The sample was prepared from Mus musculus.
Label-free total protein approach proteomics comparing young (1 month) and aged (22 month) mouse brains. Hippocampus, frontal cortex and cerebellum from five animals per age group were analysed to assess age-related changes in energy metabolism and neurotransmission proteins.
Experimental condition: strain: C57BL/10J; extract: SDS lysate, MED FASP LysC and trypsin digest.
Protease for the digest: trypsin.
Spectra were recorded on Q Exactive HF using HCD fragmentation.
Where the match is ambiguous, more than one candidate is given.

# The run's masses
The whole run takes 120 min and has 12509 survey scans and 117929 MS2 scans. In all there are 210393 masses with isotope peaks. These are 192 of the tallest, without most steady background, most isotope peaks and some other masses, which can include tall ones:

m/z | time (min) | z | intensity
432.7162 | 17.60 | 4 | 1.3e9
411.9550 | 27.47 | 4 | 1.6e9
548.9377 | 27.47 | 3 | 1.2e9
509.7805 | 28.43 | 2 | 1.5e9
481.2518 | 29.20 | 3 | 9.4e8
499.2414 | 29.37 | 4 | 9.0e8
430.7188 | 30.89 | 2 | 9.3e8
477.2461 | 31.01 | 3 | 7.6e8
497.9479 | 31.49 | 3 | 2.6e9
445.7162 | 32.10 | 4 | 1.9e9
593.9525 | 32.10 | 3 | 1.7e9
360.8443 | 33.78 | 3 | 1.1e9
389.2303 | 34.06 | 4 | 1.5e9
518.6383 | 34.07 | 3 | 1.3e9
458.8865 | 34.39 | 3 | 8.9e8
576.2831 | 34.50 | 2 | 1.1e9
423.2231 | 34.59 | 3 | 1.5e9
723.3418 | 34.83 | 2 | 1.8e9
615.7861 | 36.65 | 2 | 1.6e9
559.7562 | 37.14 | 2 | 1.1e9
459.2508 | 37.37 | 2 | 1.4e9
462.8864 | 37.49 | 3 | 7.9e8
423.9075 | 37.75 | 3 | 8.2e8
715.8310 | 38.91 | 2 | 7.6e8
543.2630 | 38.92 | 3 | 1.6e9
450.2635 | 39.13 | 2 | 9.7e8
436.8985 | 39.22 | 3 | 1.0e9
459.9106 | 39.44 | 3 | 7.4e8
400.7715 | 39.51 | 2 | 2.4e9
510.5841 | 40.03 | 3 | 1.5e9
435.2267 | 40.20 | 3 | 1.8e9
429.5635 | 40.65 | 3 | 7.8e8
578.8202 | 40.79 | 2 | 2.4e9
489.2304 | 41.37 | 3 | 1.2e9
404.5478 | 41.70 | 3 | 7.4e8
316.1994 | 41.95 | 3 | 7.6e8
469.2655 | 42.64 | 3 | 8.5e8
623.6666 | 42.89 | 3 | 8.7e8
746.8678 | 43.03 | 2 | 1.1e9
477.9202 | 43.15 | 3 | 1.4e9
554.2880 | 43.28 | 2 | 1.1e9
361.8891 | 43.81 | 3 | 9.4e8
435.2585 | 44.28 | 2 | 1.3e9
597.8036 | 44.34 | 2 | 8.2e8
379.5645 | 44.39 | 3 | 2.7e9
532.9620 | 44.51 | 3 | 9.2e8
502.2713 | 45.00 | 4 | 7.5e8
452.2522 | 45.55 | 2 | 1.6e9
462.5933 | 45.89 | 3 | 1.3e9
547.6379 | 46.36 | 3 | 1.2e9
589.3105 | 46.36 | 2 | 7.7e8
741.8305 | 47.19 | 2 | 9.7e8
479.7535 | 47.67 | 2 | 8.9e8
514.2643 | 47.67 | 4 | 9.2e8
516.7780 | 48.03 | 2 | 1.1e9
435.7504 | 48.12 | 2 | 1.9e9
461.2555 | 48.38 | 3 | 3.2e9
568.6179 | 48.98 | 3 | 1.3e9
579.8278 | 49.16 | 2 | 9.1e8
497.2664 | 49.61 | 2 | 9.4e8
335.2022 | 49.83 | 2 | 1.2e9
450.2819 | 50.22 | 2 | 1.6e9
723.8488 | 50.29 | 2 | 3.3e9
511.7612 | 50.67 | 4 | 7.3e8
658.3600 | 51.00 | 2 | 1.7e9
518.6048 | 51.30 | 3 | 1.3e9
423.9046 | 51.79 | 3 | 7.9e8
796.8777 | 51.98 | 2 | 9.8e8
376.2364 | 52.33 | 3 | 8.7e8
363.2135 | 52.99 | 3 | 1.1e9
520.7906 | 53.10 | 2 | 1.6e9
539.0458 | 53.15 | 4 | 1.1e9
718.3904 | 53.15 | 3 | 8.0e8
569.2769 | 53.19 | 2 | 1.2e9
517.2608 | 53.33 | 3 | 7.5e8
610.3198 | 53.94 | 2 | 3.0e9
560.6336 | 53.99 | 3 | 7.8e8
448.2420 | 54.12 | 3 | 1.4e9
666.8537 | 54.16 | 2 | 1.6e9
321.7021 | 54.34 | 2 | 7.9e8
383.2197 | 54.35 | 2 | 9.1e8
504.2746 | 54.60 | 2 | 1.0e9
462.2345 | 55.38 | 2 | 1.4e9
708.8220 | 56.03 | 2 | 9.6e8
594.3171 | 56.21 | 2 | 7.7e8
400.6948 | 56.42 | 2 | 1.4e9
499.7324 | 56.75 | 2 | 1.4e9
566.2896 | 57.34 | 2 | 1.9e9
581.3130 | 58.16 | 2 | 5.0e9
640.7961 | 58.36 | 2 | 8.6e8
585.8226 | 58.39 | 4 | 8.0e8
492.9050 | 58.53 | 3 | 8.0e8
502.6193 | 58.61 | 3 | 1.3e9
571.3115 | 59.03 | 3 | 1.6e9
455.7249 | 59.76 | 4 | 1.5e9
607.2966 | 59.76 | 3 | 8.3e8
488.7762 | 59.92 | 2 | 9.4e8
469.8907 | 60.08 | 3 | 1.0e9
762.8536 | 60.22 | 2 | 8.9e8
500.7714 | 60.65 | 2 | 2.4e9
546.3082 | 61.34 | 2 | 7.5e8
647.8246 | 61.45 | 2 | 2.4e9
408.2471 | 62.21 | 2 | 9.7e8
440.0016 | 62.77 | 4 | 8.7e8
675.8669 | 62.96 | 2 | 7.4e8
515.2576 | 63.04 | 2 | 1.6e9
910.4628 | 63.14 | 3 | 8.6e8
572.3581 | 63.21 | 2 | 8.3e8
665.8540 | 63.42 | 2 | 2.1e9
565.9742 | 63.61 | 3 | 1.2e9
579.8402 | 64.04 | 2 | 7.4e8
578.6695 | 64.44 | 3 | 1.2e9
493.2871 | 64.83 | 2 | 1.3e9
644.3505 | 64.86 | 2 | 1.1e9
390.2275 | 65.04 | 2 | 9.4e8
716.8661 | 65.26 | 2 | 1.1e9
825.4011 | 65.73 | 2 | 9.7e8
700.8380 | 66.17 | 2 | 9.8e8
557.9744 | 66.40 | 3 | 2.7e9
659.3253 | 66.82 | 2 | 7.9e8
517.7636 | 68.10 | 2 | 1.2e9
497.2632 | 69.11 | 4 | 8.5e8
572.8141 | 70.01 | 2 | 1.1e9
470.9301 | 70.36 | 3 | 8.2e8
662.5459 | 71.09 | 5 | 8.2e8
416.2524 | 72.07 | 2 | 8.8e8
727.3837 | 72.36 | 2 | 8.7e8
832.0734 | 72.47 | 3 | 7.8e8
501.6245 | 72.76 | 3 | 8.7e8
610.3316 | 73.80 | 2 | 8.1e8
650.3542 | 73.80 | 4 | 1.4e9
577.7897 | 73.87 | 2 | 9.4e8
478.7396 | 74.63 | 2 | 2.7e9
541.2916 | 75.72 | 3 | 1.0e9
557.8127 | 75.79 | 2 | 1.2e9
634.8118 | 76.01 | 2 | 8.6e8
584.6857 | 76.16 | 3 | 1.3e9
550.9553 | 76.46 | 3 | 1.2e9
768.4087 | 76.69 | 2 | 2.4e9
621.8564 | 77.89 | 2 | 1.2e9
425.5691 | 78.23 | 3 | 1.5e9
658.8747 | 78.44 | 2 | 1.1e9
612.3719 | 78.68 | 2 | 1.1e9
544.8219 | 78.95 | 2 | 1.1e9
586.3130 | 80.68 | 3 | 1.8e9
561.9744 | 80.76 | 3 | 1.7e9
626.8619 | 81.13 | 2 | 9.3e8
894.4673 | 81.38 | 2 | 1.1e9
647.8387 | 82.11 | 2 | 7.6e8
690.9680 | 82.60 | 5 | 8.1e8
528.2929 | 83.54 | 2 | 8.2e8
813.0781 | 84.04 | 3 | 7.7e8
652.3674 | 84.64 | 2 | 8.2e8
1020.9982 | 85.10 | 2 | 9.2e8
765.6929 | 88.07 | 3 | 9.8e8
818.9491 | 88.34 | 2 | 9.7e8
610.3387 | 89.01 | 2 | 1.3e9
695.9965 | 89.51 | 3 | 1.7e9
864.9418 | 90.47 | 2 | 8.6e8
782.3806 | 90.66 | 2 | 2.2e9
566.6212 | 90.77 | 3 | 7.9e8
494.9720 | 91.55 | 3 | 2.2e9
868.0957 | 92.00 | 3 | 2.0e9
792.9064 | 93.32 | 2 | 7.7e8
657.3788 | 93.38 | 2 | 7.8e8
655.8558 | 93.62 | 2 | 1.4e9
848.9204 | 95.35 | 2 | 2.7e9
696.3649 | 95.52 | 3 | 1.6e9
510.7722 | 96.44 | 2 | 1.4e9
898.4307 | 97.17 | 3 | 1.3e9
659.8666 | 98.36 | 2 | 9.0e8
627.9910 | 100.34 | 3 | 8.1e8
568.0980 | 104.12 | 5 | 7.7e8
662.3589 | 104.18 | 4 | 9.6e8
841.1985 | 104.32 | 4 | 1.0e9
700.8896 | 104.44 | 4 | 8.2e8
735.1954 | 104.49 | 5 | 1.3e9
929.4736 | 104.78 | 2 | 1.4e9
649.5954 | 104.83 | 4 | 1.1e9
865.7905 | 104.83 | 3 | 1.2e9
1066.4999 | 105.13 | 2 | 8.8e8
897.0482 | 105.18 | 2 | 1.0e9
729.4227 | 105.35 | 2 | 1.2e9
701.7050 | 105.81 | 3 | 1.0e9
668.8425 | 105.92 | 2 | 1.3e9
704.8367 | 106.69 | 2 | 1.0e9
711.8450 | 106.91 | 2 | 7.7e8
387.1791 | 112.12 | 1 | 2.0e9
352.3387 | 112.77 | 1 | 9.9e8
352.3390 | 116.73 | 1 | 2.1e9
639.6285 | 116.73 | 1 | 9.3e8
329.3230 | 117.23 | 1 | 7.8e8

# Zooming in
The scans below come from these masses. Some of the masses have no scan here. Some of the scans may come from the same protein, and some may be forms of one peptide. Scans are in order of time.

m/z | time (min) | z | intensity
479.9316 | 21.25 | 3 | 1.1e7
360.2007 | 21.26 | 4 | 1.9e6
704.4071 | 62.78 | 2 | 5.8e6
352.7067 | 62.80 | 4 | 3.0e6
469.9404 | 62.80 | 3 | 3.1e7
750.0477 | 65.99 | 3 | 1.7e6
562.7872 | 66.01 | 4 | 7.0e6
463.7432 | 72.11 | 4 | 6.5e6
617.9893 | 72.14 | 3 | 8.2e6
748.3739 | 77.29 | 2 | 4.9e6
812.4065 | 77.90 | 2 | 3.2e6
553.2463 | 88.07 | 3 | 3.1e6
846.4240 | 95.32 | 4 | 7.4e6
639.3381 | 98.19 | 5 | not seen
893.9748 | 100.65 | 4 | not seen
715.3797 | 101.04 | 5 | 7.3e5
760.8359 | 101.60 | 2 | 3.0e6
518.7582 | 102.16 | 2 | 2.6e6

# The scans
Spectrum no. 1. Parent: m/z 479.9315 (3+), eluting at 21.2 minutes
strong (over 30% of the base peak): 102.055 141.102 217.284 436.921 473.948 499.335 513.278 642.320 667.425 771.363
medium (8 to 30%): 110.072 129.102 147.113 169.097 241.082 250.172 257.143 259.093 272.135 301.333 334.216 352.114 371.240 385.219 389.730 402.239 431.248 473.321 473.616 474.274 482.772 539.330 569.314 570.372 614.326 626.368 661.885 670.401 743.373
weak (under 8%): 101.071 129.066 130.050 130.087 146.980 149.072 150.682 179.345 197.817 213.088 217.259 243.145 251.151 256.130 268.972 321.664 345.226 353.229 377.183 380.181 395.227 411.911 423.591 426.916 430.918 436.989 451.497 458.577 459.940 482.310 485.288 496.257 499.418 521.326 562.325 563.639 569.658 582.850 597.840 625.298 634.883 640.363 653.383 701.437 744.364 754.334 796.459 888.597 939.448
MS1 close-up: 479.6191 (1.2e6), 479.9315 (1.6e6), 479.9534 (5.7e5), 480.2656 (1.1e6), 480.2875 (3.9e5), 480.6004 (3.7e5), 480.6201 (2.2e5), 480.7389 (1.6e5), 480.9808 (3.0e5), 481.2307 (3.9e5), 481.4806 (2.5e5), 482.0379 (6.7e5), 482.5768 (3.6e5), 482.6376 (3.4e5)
Likeliest peptide: RDLQEEPAPVRK 99%
Ions assigned: 147.113 y1, 499.335 y4, 250.172 y4++, 570.372 y5, 667.425 y6, 334.216 y6++, 272.135 b2, 385.219 b3, 513.278 b4, 257.143 b4++, 642.320 b5, 321.664 b5++, 771.363 b6, 939.448 b8, 129.102 y1-H2O, 130.087 y1-NH3, 482.310 y4-NH3, 389.730 y7-H2O++, 625.298 b5-NH3, 754.334 b6-NH3, 377.183 b6-H2O++, 614.326 a5, 743.373 a6, 141.102 internal PA-CO, 169.097 internal PA, 241.082 internal EE-H2O, 259.093 internal EE, 353.229 internal PVR, 101.071 immonium Q, 102.055 immonium E

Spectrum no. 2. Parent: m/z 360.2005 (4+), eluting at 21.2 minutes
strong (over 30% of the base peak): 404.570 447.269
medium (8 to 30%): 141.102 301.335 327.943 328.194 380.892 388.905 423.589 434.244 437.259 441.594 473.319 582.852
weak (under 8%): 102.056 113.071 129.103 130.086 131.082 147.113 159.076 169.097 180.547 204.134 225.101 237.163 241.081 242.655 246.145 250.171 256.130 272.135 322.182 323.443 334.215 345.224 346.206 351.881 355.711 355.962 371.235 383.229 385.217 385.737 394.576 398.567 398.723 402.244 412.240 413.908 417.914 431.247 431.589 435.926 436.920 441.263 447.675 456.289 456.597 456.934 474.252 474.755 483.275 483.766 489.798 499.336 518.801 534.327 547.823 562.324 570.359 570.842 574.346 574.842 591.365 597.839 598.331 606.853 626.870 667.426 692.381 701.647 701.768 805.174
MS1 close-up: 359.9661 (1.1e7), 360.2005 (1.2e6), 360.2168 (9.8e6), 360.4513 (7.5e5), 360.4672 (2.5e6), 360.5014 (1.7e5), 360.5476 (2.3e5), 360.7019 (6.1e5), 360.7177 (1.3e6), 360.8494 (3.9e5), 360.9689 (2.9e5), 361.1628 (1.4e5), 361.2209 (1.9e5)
The same neutral mass as scan 1, at another charge and at about the same time. Recurring here: that scan's b2, b3, y1, y4, y4++, y6 and y6++.
Likeliest peptide: RDLQEEPAPVRK 90%
Ions assigned: 147.113 y1, 499.336 y4, 250.171 y4++, 667.426 y6, 334.215 y6++, 272.135 b2, 385.217 b3, 129.103 y1-H2O, 130.086 y1-NH3, 102.056 immonium E

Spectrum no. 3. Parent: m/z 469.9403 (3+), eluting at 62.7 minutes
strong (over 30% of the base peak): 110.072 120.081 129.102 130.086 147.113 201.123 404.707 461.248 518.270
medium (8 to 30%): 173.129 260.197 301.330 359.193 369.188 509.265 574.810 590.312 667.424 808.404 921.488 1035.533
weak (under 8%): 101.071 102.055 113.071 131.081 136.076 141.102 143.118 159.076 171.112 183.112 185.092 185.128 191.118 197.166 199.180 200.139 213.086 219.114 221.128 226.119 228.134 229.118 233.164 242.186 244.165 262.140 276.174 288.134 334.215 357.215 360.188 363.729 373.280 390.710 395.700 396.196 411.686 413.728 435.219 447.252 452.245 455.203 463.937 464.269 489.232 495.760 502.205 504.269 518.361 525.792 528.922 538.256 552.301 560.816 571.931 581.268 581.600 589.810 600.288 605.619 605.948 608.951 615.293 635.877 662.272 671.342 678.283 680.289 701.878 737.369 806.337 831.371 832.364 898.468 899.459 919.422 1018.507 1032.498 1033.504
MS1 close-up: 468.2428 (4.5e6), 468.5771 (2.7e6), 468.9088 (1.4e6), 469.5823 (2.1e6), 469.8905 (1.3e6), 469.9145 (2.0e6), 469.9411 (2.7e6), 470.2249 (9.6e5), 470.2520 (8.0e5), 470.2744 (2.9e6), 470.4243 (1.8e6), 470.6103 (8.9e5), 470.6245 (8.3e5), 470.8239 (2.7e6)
Likeliest peptide: HSRLQDAINILK 99%
Ions assigned: 147.113 y1, 260.197 y2, 373.280 y3, 244.165 y4++, 635.877 y11++, 737.369 b6, 369.188 b6++, 808.404 b7, 404.707 b7++, 921.488 b8, 461.248 b8++, 1035.533 b9, 518.270 b9++, 574.810 b10++, 129.102 y1-H2O, 130.086 y1-NH3, 242.186 y2-H2O, 395.700 b7-H2O++, 396.196 b7-NH3++, 452.245 b8-H2O++, 1018.507 b9-NH3, 509.265 b9-H2O++, 463.937 precursor-H2O+++, 464.269 precursor-NH3+++, 185.128 internal AI, 200.139 internal IN-CO, 228.134 internal IN, 101.071 immonium Q, 110.072 immonium H

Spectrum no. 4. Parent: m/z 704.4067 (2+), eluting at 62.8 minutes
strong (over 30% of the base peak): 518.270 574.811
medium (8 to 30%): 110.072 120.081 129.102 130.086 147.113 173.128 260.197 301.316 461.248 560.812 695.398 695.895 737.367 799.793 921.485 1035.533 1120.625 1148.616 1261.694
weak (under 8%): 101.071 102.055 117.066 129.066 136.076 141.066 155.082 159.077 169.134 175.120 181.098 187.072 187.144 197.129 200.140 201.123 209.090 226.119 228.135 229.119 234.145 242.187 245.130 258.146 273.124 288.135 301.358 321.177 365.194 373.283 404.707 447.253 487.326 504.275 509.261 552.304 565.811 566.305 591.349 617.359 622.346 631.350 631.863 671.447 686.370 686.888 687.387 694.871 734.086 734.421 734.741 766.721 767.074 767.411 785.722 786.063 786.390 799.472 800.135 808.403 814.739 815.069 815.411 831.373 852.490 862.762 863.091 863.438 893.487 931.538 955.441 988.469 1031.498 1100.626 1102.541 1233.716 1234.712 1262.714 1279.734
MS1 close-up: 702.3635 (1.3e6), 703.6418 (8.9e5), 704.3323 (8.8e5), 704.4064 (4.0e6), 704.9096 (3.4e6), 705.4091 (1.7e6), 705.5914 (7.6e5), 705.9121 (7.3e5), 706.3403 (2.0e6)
The same neutral mass as scan 3, at another charge and at about the same time. Recurring here: scan 3's b8, b8++, b9, b9++, b10++, y1, y2 and y3.
Likeliest peptide: HSRLQDAINILK 99%
Ions assigned: 147.113 y1, 260.197 y2, 373.283 y3, 487.326 y4, 671.447 y6, 622.346 b5, 737.367 b6, 808.403 b7, 404.707 b7++, 921.485 b8, 461.248 b8++, 1035.533 b9, 518.270 b9++, 1148.616 b10, 574.811 b10++, 1261.694 b11, 631.350 b11++, 129.102 y1-H2O, 130.086 y1-NH3, 242.187 y2-H2O, 509.261 b9-H2O++, 565.811 b10-H2O++, 566.305 b10-NH3++, 1120.625 a10, 695.398 precursor-H2O++, 695.895 precursor-NH3++, 159.077 internal DA-CO, 187.072 internal DA, 200.140 internal IN-CO, 228.135 internal IN, 101.071 immonium Q, 110.072 immonium H

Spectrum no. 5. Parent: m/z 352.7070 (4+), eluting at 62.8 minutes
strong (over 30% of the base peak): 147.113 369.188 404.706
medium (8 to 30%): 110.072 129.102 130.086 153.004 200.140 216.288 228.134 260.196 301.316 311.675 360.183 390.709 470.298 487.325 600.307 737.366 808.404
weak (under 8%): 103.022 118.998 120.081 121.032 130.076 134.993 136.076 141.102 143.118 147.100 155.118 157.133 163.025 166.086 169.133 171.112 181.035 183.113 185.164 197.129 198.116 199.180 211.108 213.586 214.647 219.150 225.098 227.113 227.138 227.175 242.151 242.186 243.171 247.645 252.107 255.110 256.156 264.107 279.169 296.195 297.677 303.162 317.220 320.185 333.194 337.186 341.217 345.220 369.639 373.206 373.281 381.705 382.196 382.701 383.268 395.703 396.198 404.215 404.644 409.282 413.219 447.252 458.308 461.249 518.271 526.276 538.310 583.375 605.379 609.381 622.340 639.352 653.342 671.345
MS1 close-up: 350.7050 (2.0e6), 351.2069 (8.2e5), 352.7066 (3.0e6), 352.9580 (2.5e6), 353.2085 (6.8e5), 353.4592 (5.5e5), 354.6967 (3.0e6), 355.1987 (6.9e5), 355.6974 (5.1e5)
The same neutral mass as scan 4, in a different charge state and at about the same time. The peaks in common include scan 4's b7, b7++, b8++, b9++, y1, y2, y3 and y4.
Likeliest peptide: HSRLQDAINILK 99%
Ions assigned: 147.113 y1, 260.196 y2, 373.281 y3, 487.325 y4, 225.098 b2, 247.645 b4++, 622.340 b5, 311.675 b5++, 737.366 b6, 369.188 b6++, 808.404 b7, 404.706 b7++, 461.249 b8++, 518.271 b9++, 129.102 y1-H2O, 130.086 y1-NH3, 242.186 y2-H2O, 243.171 y2-NH3, 470.298 y4-NH3, 303.162 b5-NH3++, 360.183 b6-H2O++, 395.703 b7-H2O++, 396.198 b7-NH3++, 199.180 internal IL-CO, 200.140 internal IN-CO, 227.175 internal IL, 228.134 internal IN, 242.151 internal LQ, 341.217 internal INI, 110.072 immonium H

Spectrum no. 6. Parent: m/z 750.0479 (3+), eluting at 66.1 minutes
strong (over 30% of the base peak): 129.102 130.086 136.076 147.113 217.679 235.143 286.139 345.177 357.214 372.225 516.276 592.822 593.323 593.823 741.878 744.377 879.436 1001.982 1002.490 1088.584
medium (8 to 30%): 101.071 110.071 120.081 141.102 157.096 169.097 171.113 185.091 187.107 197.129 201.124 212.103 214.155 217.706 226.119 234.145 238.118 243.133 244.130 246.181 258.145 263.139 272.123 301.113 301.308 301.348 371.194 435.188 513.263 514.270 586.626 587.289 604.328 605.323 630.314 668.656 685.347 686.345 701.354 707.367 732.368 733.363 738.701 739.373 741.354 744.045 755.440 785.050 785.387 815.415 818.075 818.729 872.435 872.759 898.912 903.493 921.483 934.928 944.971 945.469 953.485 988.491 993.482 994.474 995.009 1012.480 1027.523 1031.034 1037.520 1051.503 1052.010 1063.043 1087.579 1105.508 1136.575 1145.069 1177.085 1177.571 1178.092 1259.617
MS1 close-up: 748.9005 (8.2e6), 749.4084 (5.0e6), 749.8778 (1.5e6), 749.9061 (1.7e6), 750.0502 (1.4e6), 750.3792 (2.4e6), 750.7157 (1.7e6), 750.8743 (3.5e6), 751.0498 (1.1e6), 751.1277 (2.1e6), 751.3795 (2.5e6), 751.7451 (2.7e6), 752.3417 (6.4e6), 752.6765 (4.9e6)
Likeliest peptide: EERLRQYFHQLQEMNVK 90%
Ions assigned: 147.113 y1, 246.181 y2, 1259.617 b9, 630.314 b9++, 879.436 b13++, 944.971 b14++, 1001.982 b15++, 1051.503 b16++, 129.102 y1-H2O, 130.086 y1-NH3, 685.347 b10-H2O++, 741.878 b11-H2O++, 993.482 b15-NH3++, 744.045 precursor-H2O+++, 744.377 precursor-NH3+++, 371.194 internal LQE, 101.071 immonium Q, 110.071 immonium H, 120.081 immonium F, 136.076 immonium Y, 1002.490 b15++ isotope, 1052.010 b16++ isotope

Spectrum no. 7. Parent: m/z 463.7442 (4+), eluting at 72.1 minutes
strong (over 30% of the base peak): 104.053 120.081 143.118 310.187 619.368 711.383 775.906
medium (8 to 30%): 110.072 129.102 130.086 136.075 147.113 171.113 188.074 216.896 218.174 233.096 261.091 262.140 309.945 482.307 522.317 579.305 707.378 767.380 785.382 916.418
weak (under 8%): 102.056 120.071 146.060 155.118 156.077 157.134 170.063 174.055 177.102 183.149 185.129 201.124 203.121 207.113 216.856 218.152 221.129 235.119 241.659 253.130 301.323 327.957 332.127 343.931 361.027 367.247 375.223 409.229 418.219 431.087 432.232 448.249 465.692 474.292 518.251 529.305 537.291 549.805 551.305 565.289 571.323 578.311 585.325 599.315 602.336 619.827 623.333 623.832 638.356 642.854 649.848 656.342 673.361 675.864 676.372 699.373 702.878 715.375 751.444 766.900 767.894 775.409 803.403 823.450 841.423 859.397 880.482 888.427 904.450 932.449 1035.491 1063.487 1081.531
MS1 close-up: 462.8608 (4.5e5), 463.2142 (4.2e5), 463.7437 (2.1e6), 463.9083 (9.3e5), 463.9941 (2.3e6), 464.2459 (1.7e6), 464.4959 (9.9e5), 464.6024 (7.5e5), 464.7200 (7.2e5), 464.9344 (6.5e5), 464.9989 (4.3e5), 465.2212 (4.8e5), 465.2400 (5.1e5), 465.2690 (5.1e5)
Likeliest peptide: AVMEALREEGFPIRPH 99%
Ions assigned: 156.077 y1, 253.130 y2, 409.229 y3, 522.317 y4, 619.368 y5, 310.187 y5++, 823.450 y7, 1081.531 y9, 675.864 y11++, 711.383 y12++, 775.906 y13++, 841.423 y14++, 171.113 b2, 235.119 y2-H2O, 602.336 y5-NH3, 702.878 y12-NH3++, 766.900 y13-H2O++, 143.118 a2, 157.134 internal AL-CO, 185.129 internal AL, 233.096 internal ME-CO, 261.091 internal ME, 332.127 internal MEA, 367.247 internal PIR, 102.056 immonium E, 104.053 immonium M, 110.072 immonium H, 120.081 immonium F, 676.372 y11++ isotope

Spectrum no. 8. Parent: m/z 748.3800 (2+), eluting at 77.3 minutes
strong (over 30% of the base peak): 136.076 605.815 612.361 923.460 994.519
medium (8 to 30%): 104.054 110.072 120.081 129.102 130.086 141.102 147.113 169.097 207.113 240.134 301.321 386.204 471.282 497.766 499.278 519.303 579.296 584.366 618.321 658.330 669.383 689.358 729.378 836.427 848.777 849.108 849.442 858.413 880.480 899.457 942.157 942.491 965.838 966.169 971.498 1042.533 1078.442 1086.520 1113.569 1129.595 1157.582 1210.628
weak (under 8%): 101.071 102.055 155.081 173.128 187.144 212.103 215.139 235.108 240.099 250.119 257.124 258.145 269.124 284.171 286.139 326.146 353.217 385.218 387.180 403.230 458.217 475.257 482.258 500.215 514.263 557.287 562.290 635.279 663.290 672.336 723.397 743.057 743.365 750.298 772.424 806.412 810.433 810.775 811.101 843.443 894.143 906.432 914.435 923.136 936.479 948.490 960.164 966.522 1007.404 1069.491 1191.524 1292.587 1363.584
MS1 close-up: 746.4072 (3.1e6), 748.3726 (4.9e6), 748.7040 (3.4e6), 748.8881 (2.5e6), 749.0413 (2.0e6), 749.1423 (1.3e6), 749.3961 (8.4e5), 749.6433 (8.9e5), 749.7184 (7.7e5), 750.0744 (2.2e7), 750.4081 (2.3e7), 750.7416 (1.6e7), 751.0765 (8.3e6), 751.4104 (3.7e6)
Likeliest peptide: GDLPAALEASIACHK 99%
Ions assigned: 147.113 y1, 284.171 y2, 387.180 y3, 458.217 y4, 658.330 y6, 858.413 y8, 971.498 y9, 1042.533 y10, 1113.569 y11, 557.287 y11++, 1210.628 y12, 605.815 y12++, 286.139 b3, 129.102 y1-H2O, 130.086 y1-NH3, 258.145 a3, 102.055 immonium E, 110.072 immonium H

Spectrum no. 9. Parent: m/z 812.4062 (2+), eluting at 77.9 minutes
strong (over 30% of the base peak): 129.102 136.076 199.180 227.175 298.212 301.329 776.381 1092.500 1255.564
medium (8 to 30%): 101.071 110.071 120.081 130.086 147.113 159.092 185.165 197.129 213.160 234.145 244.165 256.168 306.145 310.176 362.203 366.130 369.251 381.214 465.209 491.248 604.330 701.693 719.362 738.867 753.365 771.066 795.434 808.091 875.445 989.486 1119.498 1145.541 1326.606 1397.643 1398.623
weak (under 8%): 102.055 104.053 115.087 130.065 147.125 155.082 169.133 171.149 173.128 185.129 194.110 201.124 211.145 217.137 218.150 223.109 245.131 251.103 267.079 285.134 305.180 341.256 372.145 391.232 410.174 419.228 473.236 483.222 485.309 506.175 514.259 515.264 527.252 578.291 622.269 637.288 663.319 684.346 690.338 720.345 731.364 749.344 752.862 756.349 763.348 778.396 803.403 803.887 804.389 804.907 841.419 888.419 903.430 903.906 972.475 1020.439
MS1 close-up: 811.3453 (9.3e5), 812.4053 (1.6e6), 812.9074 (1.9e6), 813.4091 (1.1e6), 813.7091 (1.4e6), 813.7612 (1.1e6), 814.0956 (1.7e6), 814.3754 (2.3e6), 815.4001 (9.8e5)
Likeliest peptide: LIAAYCNVGDIEGASK 99%
Ions assigned: 147.113 y1, 234.145 y2, 305.180 y3, 362.203 y4, 491.248 y5, 604.330 y6, 719.362 y7, 776.381 y8, 875.445 y9, 989.486 y10, 1092.500 y11, 1255.564 y12, 1326.606 y13, 1397.643 y14, 227.175 b2, 298.212 b3, 369.251 b4, 129.102 y1-H2O, 130.086 y1-NH3, 473.236 y5-H2O, 972.475 y10-NH3, 731.364 b7-H2O, 888.419 b9-NH3, 199.180 a2, 341.256 a4, 803.403 precursor-H2O++, 803.887 precursor-NH3++, 185.129 internal IA, 256.168 internal IAA, 267.079 internal YC, 306.145 internal AAY, 419.228 internal IAAY, 102.055 immonium E, 136.076 immonium Y, 804.389 precursor-NH3++ isotope

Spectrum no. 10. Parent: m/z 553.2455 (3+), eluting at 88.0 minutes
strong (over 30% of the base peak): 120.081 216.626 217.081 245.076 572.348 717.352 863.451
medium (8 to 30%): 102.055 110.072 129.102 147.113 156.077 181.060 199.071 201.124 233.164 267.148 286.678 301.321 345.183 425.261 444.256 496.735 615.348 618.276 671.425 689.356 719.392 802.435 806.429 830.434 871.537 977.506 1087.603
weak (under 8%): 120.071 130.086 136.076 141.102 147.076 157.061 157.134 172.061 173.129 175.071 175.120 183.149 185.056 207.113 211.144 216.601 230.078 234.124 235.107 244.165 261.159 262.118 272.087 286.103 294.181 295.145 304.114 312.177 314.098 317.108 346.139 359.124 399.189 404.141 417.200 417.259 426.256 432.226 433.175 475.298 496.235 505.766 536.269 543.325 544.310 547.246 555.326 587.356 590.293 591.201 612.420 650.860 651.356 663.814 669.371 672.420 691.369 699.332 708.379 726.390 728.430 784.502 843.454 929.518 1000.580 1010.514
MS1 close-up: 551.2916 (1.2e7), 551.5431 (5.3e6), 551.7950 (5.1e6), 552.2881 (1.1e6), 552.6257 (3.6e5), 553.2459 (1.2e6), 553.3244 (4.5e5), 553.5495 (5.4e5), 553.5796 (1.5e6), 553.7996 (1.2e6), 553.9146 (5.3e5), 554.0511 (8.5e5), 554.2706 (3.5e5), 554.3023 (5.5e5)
Likeliest peptide: DESSDNFGSFFLRH 99%
Ions assigned: 156.077 y1, 312.177 y2, 425.261 y3, 719.392 y5, 806.429 y6, 863.451 y7, 432.226 y7++, 1010.514 y8, 505.766 y8++, 663.814 y11++, 245.076 b2, 314.098 b3-H2O, 217.081 a2, 304.114 a3, 547.246 precursor-H2O+++, 317.108 internal SDN, 404.141 internal SSDN, 417.259 internal FLR, 102.055 immonium E, 110.072 immonium H, 120.081 immonium F

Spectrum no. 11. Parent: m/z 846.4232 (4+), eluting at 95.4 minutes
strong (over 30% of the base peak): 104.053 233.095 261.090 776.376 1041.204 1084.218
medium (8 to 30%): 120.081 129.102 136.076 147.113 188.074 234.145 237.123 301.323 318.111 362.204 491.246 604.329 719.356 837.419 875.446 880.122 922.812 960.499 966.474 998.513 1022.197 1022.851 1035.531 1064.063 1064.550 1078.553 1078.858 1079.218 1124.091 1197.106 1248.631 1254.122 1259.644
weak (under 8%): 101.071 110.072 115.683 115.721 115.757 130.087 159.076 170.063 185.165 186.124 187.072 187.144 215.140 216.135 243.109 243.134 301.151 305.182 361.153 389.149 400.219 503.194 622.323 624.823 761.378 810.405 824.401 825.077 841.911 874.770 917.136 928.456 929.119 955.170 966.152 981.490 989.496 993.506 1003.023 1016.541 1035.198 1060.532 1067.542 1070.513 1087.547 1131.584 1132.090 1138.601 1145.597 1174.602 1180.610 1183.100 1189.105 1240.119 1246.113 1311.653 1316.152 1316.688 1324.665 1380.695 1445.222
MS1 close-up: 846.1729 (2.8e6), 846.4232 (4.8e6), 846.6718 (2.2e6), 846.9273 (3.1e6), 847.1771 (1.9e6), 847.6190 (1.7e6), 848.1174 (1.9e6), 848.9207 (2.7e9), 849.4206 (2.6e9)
Likeliest peptide: MEGANIQPNRVTYQRLIAAYCNVGDIEGASK isolated at M+1 99%
Ions assigned: 147.113 y1, 234.145 y2, 305.182 y3, 362.204 y4, 491.246 y5, 604.329 y6, 719.356 y7, 776.376 y8, 875.446 y9, 989.496 y10, 880.122 y24+++, 922.812 y25+++, 960.499 y26+++, 998.513 y27+++, 1022.197 y28+++, 1041.204 y29+++, 1084.218 y30+++, 261.090 b2, 318.111 b3, 389.149 b4, 503.194 b5, 1311.653 b12, 1064.063 b19++, 1145.597 b20++, 1197.106 b21++, 1254.122 b22++, 129.102 y1-H2O, 130.087 y1-NH3, 216.135 y2-H2O, 237.123 y5-H2O++, 233.095 a2, 361.153 a4, 841.911 precursor-NH3++++, 159.076 internal AS, 187.072 internal EG, 215.140 internal IE-CO, 243.109 internal GAN, 243.134 internal IE, 101.071 immonium Q, 104.053 immonium M, 136.076 immonium Y

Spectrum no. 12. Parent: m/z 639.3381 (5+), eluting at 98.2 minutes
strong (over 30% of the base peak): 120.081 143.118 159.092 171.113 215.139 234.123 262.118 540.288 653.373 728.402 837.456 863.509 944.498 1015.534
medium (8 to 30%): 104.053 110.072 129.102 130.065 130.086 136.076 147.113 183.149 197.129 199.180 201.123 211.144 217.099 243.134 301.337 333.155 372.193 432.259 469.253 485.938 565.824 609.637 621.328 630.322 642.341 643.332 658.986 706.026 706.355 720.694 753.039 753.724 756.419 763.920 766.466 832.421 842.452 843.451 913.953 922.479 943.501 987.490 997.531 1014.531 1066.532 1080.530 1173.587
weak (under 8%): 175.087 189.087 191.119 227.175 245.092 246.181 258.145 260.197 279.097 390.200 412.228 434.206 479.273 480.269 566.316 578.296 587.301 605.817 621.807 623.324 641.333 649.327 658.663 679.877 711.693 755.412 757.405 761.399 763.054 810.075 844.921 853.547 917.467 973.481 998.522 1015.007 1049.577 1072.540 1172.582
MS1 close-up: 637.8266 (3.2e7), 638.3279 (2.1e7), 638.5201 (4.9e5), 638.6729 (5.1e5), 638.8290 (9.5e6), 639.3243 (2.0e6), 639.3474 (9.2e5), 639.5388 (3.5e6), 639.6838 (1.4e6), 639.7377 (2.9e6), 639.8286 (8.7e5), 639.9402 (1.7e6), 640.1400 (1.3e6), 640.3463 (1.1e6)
Likeliest peptide: AVMEALREEGFPIRPHYFWPLLAGHQK 90%
Ions assigned: 147.113 y1, 412.228 y3, 469.253 y4, 540.288 y5, 653.373 y6, 766.466 y7, 863.509 y8, 432.259 y8++, 1049.577 y9, 171.113 b2, 917.467 b16++, 1072.540 b18++, 129.102 y1-H2O, 130.086 y1-NH3, 258.145 y2-NH3, 143.118 a2, 104.053 immonium M, 110.072 immonium H, 120.081 immonium F, 136.076 immonium Y, 159.092 immonium W

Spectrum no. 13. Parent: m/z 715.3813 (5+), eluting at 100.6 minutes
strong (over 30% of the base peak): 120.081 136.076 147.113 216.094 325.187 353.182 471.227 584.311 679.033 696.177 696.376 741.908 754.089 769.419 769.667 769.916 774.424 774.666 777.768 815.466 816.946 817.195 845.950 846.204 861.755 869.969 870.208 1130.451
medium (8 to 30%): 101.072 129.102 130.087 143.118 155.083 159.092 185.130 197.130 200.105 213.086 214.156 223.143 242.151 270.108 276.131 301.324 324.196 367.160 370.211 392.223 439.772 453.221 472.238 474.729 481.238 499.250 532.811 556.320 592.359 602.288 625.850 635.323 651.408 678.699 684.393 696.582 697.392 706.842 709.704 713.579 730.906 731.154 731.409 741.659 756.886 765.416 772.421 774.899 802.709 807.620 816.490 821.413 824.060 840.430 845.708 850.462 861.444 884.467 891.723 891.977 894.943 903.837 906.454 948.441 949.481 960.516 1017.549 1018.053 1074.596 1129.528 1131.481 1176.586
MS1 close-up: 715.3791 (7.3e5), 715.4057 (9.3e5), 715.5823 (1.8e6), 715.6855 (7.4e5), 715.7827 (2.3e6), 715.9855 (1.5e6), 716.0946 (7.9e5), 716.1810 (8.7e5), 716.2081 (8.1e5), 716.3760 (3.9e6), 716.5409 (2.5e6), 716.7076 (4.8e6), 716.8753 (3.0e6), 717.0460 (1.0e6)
Likeliest peptide: QAGIEPGPDTYLALLNAHAERGDIGQVRQILEK 90%
Ions assigned: 147.113 y1, 592.359 y10++, 960.516 y17++, 1017.549 y18++, 678.699 y18+++, 754.089 y20+++, 777.768 y21+++, 815.466 y22+++, 200.105 b2, 370.211 b4, 499.250 b5, 1129.528 b11, 129.102 y1-H2O, 130.087 y1-NH3, 353.182 b4-NH3, 481.238 b5-H2O, 635.323 b7-H2O, 948.441 b10-H2O, 101.072 a1, 242.151 internal AGI, 270.108 internal GPD, 367.160 internal PGPD, 136.076 immonium Y, 679.033 y18+++ isotope, 1018.053 y18++ isotope

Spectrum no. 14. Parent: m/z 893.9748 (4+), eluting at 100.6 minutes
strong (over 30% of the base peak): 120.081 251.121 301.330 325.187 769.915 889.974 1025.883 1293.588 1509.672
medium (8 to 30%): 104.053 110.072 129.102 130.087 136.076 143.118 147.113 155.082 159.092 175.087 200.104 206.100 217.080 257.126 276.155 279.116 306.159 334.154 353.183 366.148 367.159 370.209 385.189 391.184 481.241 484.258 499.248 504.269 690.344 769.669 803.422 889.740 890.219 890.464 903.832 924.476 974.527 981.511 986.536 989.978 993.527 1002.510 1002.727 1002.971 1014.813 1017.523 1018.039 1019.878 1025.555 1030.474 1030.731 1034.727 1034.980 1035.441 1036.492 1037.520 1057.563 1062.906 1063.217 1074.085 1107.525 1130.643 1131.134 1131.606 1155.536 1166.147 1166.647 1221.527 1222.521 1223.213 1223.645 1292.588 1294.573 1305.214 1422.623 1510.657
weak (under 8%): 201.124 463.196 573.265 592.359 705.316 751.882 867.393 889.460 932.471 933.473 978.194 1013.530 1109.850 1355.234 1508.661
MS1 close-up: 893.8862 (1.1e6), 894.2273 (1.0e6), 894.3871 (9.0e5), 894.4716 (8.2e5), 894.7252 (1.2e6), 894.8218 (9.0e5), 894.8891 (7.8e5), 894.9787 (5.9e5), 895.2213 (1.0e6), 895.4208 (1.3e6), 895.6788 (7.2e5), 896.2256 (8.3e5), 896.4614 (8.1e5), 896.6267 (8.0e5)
The same neutral mass as scan 13, at another charge and at about the same time. Recurring here: scan 13's b2, b4, b5, y1 and y10++.
Likeliest peptide: QAGIEPGPDTYLALLNAHAERGDIGQVRQILEK 90%
Ions assigned: 147.113 y1, 276.155 y2, 592.359 y10++, 1074.085 y19++, 1130.643 y20++, 1166.147 y21++, 1025.555 y28+++, 200.104 b2, 257.126 b3, 370.209 b4, 499.248 b5, 129.102 y1-H2O, 130.087 y1-NH3, 353.183 b4-NH3, 481.241 b5-H2O, 889.460 precursor-H2O++++, 110.072 immonium H, 136.076 immonium Y, 1166.647 y21++ isotope
Probable second peptide in the scan: MFSEADACELWIDEK/2 at m/z 893.89, with 279.116 b2, 366.148 b3, 391.184 y3, 504.269 y4, 690.344 y5, 932.471 y7, 1292.588 y11, 1508.661 y13

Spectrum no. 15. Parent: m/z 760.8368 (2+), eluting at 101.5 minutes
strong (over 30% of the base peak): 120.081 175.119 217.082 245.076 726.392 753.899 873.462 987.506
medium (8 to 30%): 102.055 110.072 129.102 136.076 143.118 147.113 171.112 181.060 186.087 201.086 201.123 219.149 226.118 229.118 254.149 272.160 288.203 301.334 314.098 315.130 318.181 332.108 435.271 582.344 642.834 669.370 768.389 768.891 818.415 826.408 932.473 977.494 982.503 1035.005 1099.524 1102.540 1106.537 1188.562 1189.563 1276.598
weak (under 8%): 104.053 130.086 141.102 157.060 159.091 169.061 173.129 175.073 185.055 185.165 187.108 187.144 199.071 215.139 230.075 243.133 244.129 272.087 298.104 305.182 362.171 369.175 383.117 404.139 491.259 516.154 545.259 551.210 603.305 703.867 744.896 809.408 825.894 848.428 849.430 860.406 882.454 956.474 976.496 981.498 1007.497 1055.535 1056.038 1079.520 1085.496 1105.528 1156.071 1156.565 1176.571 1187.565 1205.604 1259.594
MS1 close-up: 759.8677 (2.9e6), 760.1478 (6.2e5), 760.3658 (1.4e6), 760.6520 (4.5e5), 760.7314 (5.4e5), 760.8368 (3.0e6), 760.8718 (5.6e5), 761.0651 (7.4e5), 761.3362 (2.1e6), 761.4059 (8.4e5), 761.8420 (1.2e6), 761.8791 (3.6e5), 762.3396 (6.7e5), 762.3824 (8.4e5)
Relative to scan 10, the neutral mass is about 137.06 Da lighter. Recurring here: that scan's b2. Moved by the same mass: that scan's y2 to 175.119 (y1 here), y3 to 288.203 (y2 here), y5 to 582.344 (y4 here), y6 to 669.370 (y5 here), y7 to 726.392 (y6 here).
Likeliest peptide: DESSDNFGSFFLR 99%
Ions assigned: 175.119 y1, 288.203 y2, 435.271 y3, 582.344 y4, 669.370 y5, 726.392 y6, 873.462 y7, 987.506 y8, 1102.540 y9, 1189.563 y10, 1276.598 y11, 245.076 b2, 332.108 b3, 1085.496 y9-NH3, 314.098 b3-H2O, 516.154 b5-H2O, 217.082 a2, 157.060 internal SS-H2O, 175.073 internal SS, 230.075 internal DN, 404.139 internal SSDN, 102.055 immonium E, 120.081 immonium F

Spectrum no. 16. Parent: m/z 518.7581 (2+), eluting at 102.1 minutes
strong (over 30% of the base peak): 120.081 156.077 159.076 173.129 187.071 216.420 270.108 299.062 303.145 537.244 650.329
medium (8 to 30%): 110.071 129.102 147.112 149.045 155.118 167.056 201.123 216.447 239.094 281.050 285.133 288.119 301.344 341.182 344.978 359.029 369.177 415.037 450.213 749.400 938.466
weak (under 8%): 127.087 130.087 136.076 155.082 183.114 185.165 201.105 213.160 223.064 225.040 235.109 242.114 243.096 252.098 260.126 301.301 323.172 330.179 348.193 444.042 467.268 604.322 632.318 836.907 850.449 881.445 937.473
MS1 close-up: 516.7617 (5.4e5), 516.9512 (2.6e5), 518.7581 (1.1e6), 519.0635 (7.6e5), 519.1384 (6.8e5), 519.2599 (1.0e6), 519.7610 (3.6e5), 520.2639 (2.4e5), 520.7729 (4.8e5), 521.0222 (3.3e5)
Likeliest peptide: DATVLSFFH 99%
Ions assigned: 156.077 y1, 303.145 y2, 450.213 y3, 537.244 y4, 650.329 y5, 749.400 y6, 850.449 y7, 187.071 b2, 288.119 b3, 881.445 b8, 285.133 y2-H2O, 632.318 y5-H2O, 270.108 b3-H2O, 369.177 b4-H2O, 159.076 a2, 260.126 a3, 173.129 internal TV-CO, 183.114 internal TV-H2O, 185.165 internal VL-CO, 201.123 internal TV, 213.160 internal VL, 235.109 internal SF, 330.179 internal LSF-H2O, 348.193 internal LSF, 110.071 immonium H, 120.081 immonium F

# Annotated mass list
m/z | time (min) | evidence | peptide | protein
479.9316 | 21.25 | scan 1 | RDLQEEPAPVRK | Lrpprc
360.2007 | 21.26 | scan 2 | RDLQEEPAPVRK | Lrpprc
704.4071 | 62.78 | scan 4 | HSRLQDAINILK | Lrpprc
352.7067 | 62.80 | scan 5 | HSRLQDAINILK | Lrpprc
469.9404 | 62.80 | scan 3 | HSRLQDAINILK | Lrpprc
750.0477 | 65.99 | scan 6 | EERLRQYFHQLQEMNVK | Lrpprc
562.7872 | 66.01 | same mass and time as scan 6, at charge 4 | EERLRQYFHQLQEMNVK | Lrpprc
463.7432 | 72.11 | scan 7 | AVMEALREEGFPIRPH | Lrpprc
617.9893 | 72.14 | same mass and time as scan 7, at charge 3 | AVMEALREEGFPIRPH | Lrpprc
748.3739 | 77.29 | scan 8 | GDLPAALEASIACHK | Lrpprc
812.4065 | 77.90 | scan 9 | LIAAYCNVGDIEGASK | Lrpprc
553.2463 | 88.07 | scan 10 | DESSDNFGSFFLRH | Lrpprc
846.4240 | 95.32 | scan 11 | MEGANIQPNRVTYQRLIAAYCNVGDIEGASK isolated at M+1 | Lrpprc
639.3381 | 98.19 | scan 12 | AVMEALREEGFPIRPHYFWPLLAGHQK | Lrpprc
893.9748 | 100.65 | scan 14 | QAGIEPGPDTYLALLNAHAERGDIGQVRQILEK | Lrpprc
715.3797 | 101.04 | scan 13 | QAGIEPGPDTYLALLNAHAERGDIGQVRQILEK | Lrpprc
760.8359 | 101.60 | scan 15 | DESSDNFGSFFLR | Lrpprc
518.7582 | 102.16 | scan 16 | DATVLSFFH | Lrpprc

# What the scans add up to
- Scans 1, 2, 3, 4, 5, 6, 7, 8, 9, 10, 11, 12, 13, 14, 15 and 16: 12 peptides of Leucine-rich PPR motif-containing protein, mitochondrial (Lrpprc, Q6PB66). These scans cover residues 66-77, 187-217, 259-291, 365-378, 424-450, 600-616, 760-771, 782-790 and 835-849 of its 1392 residues.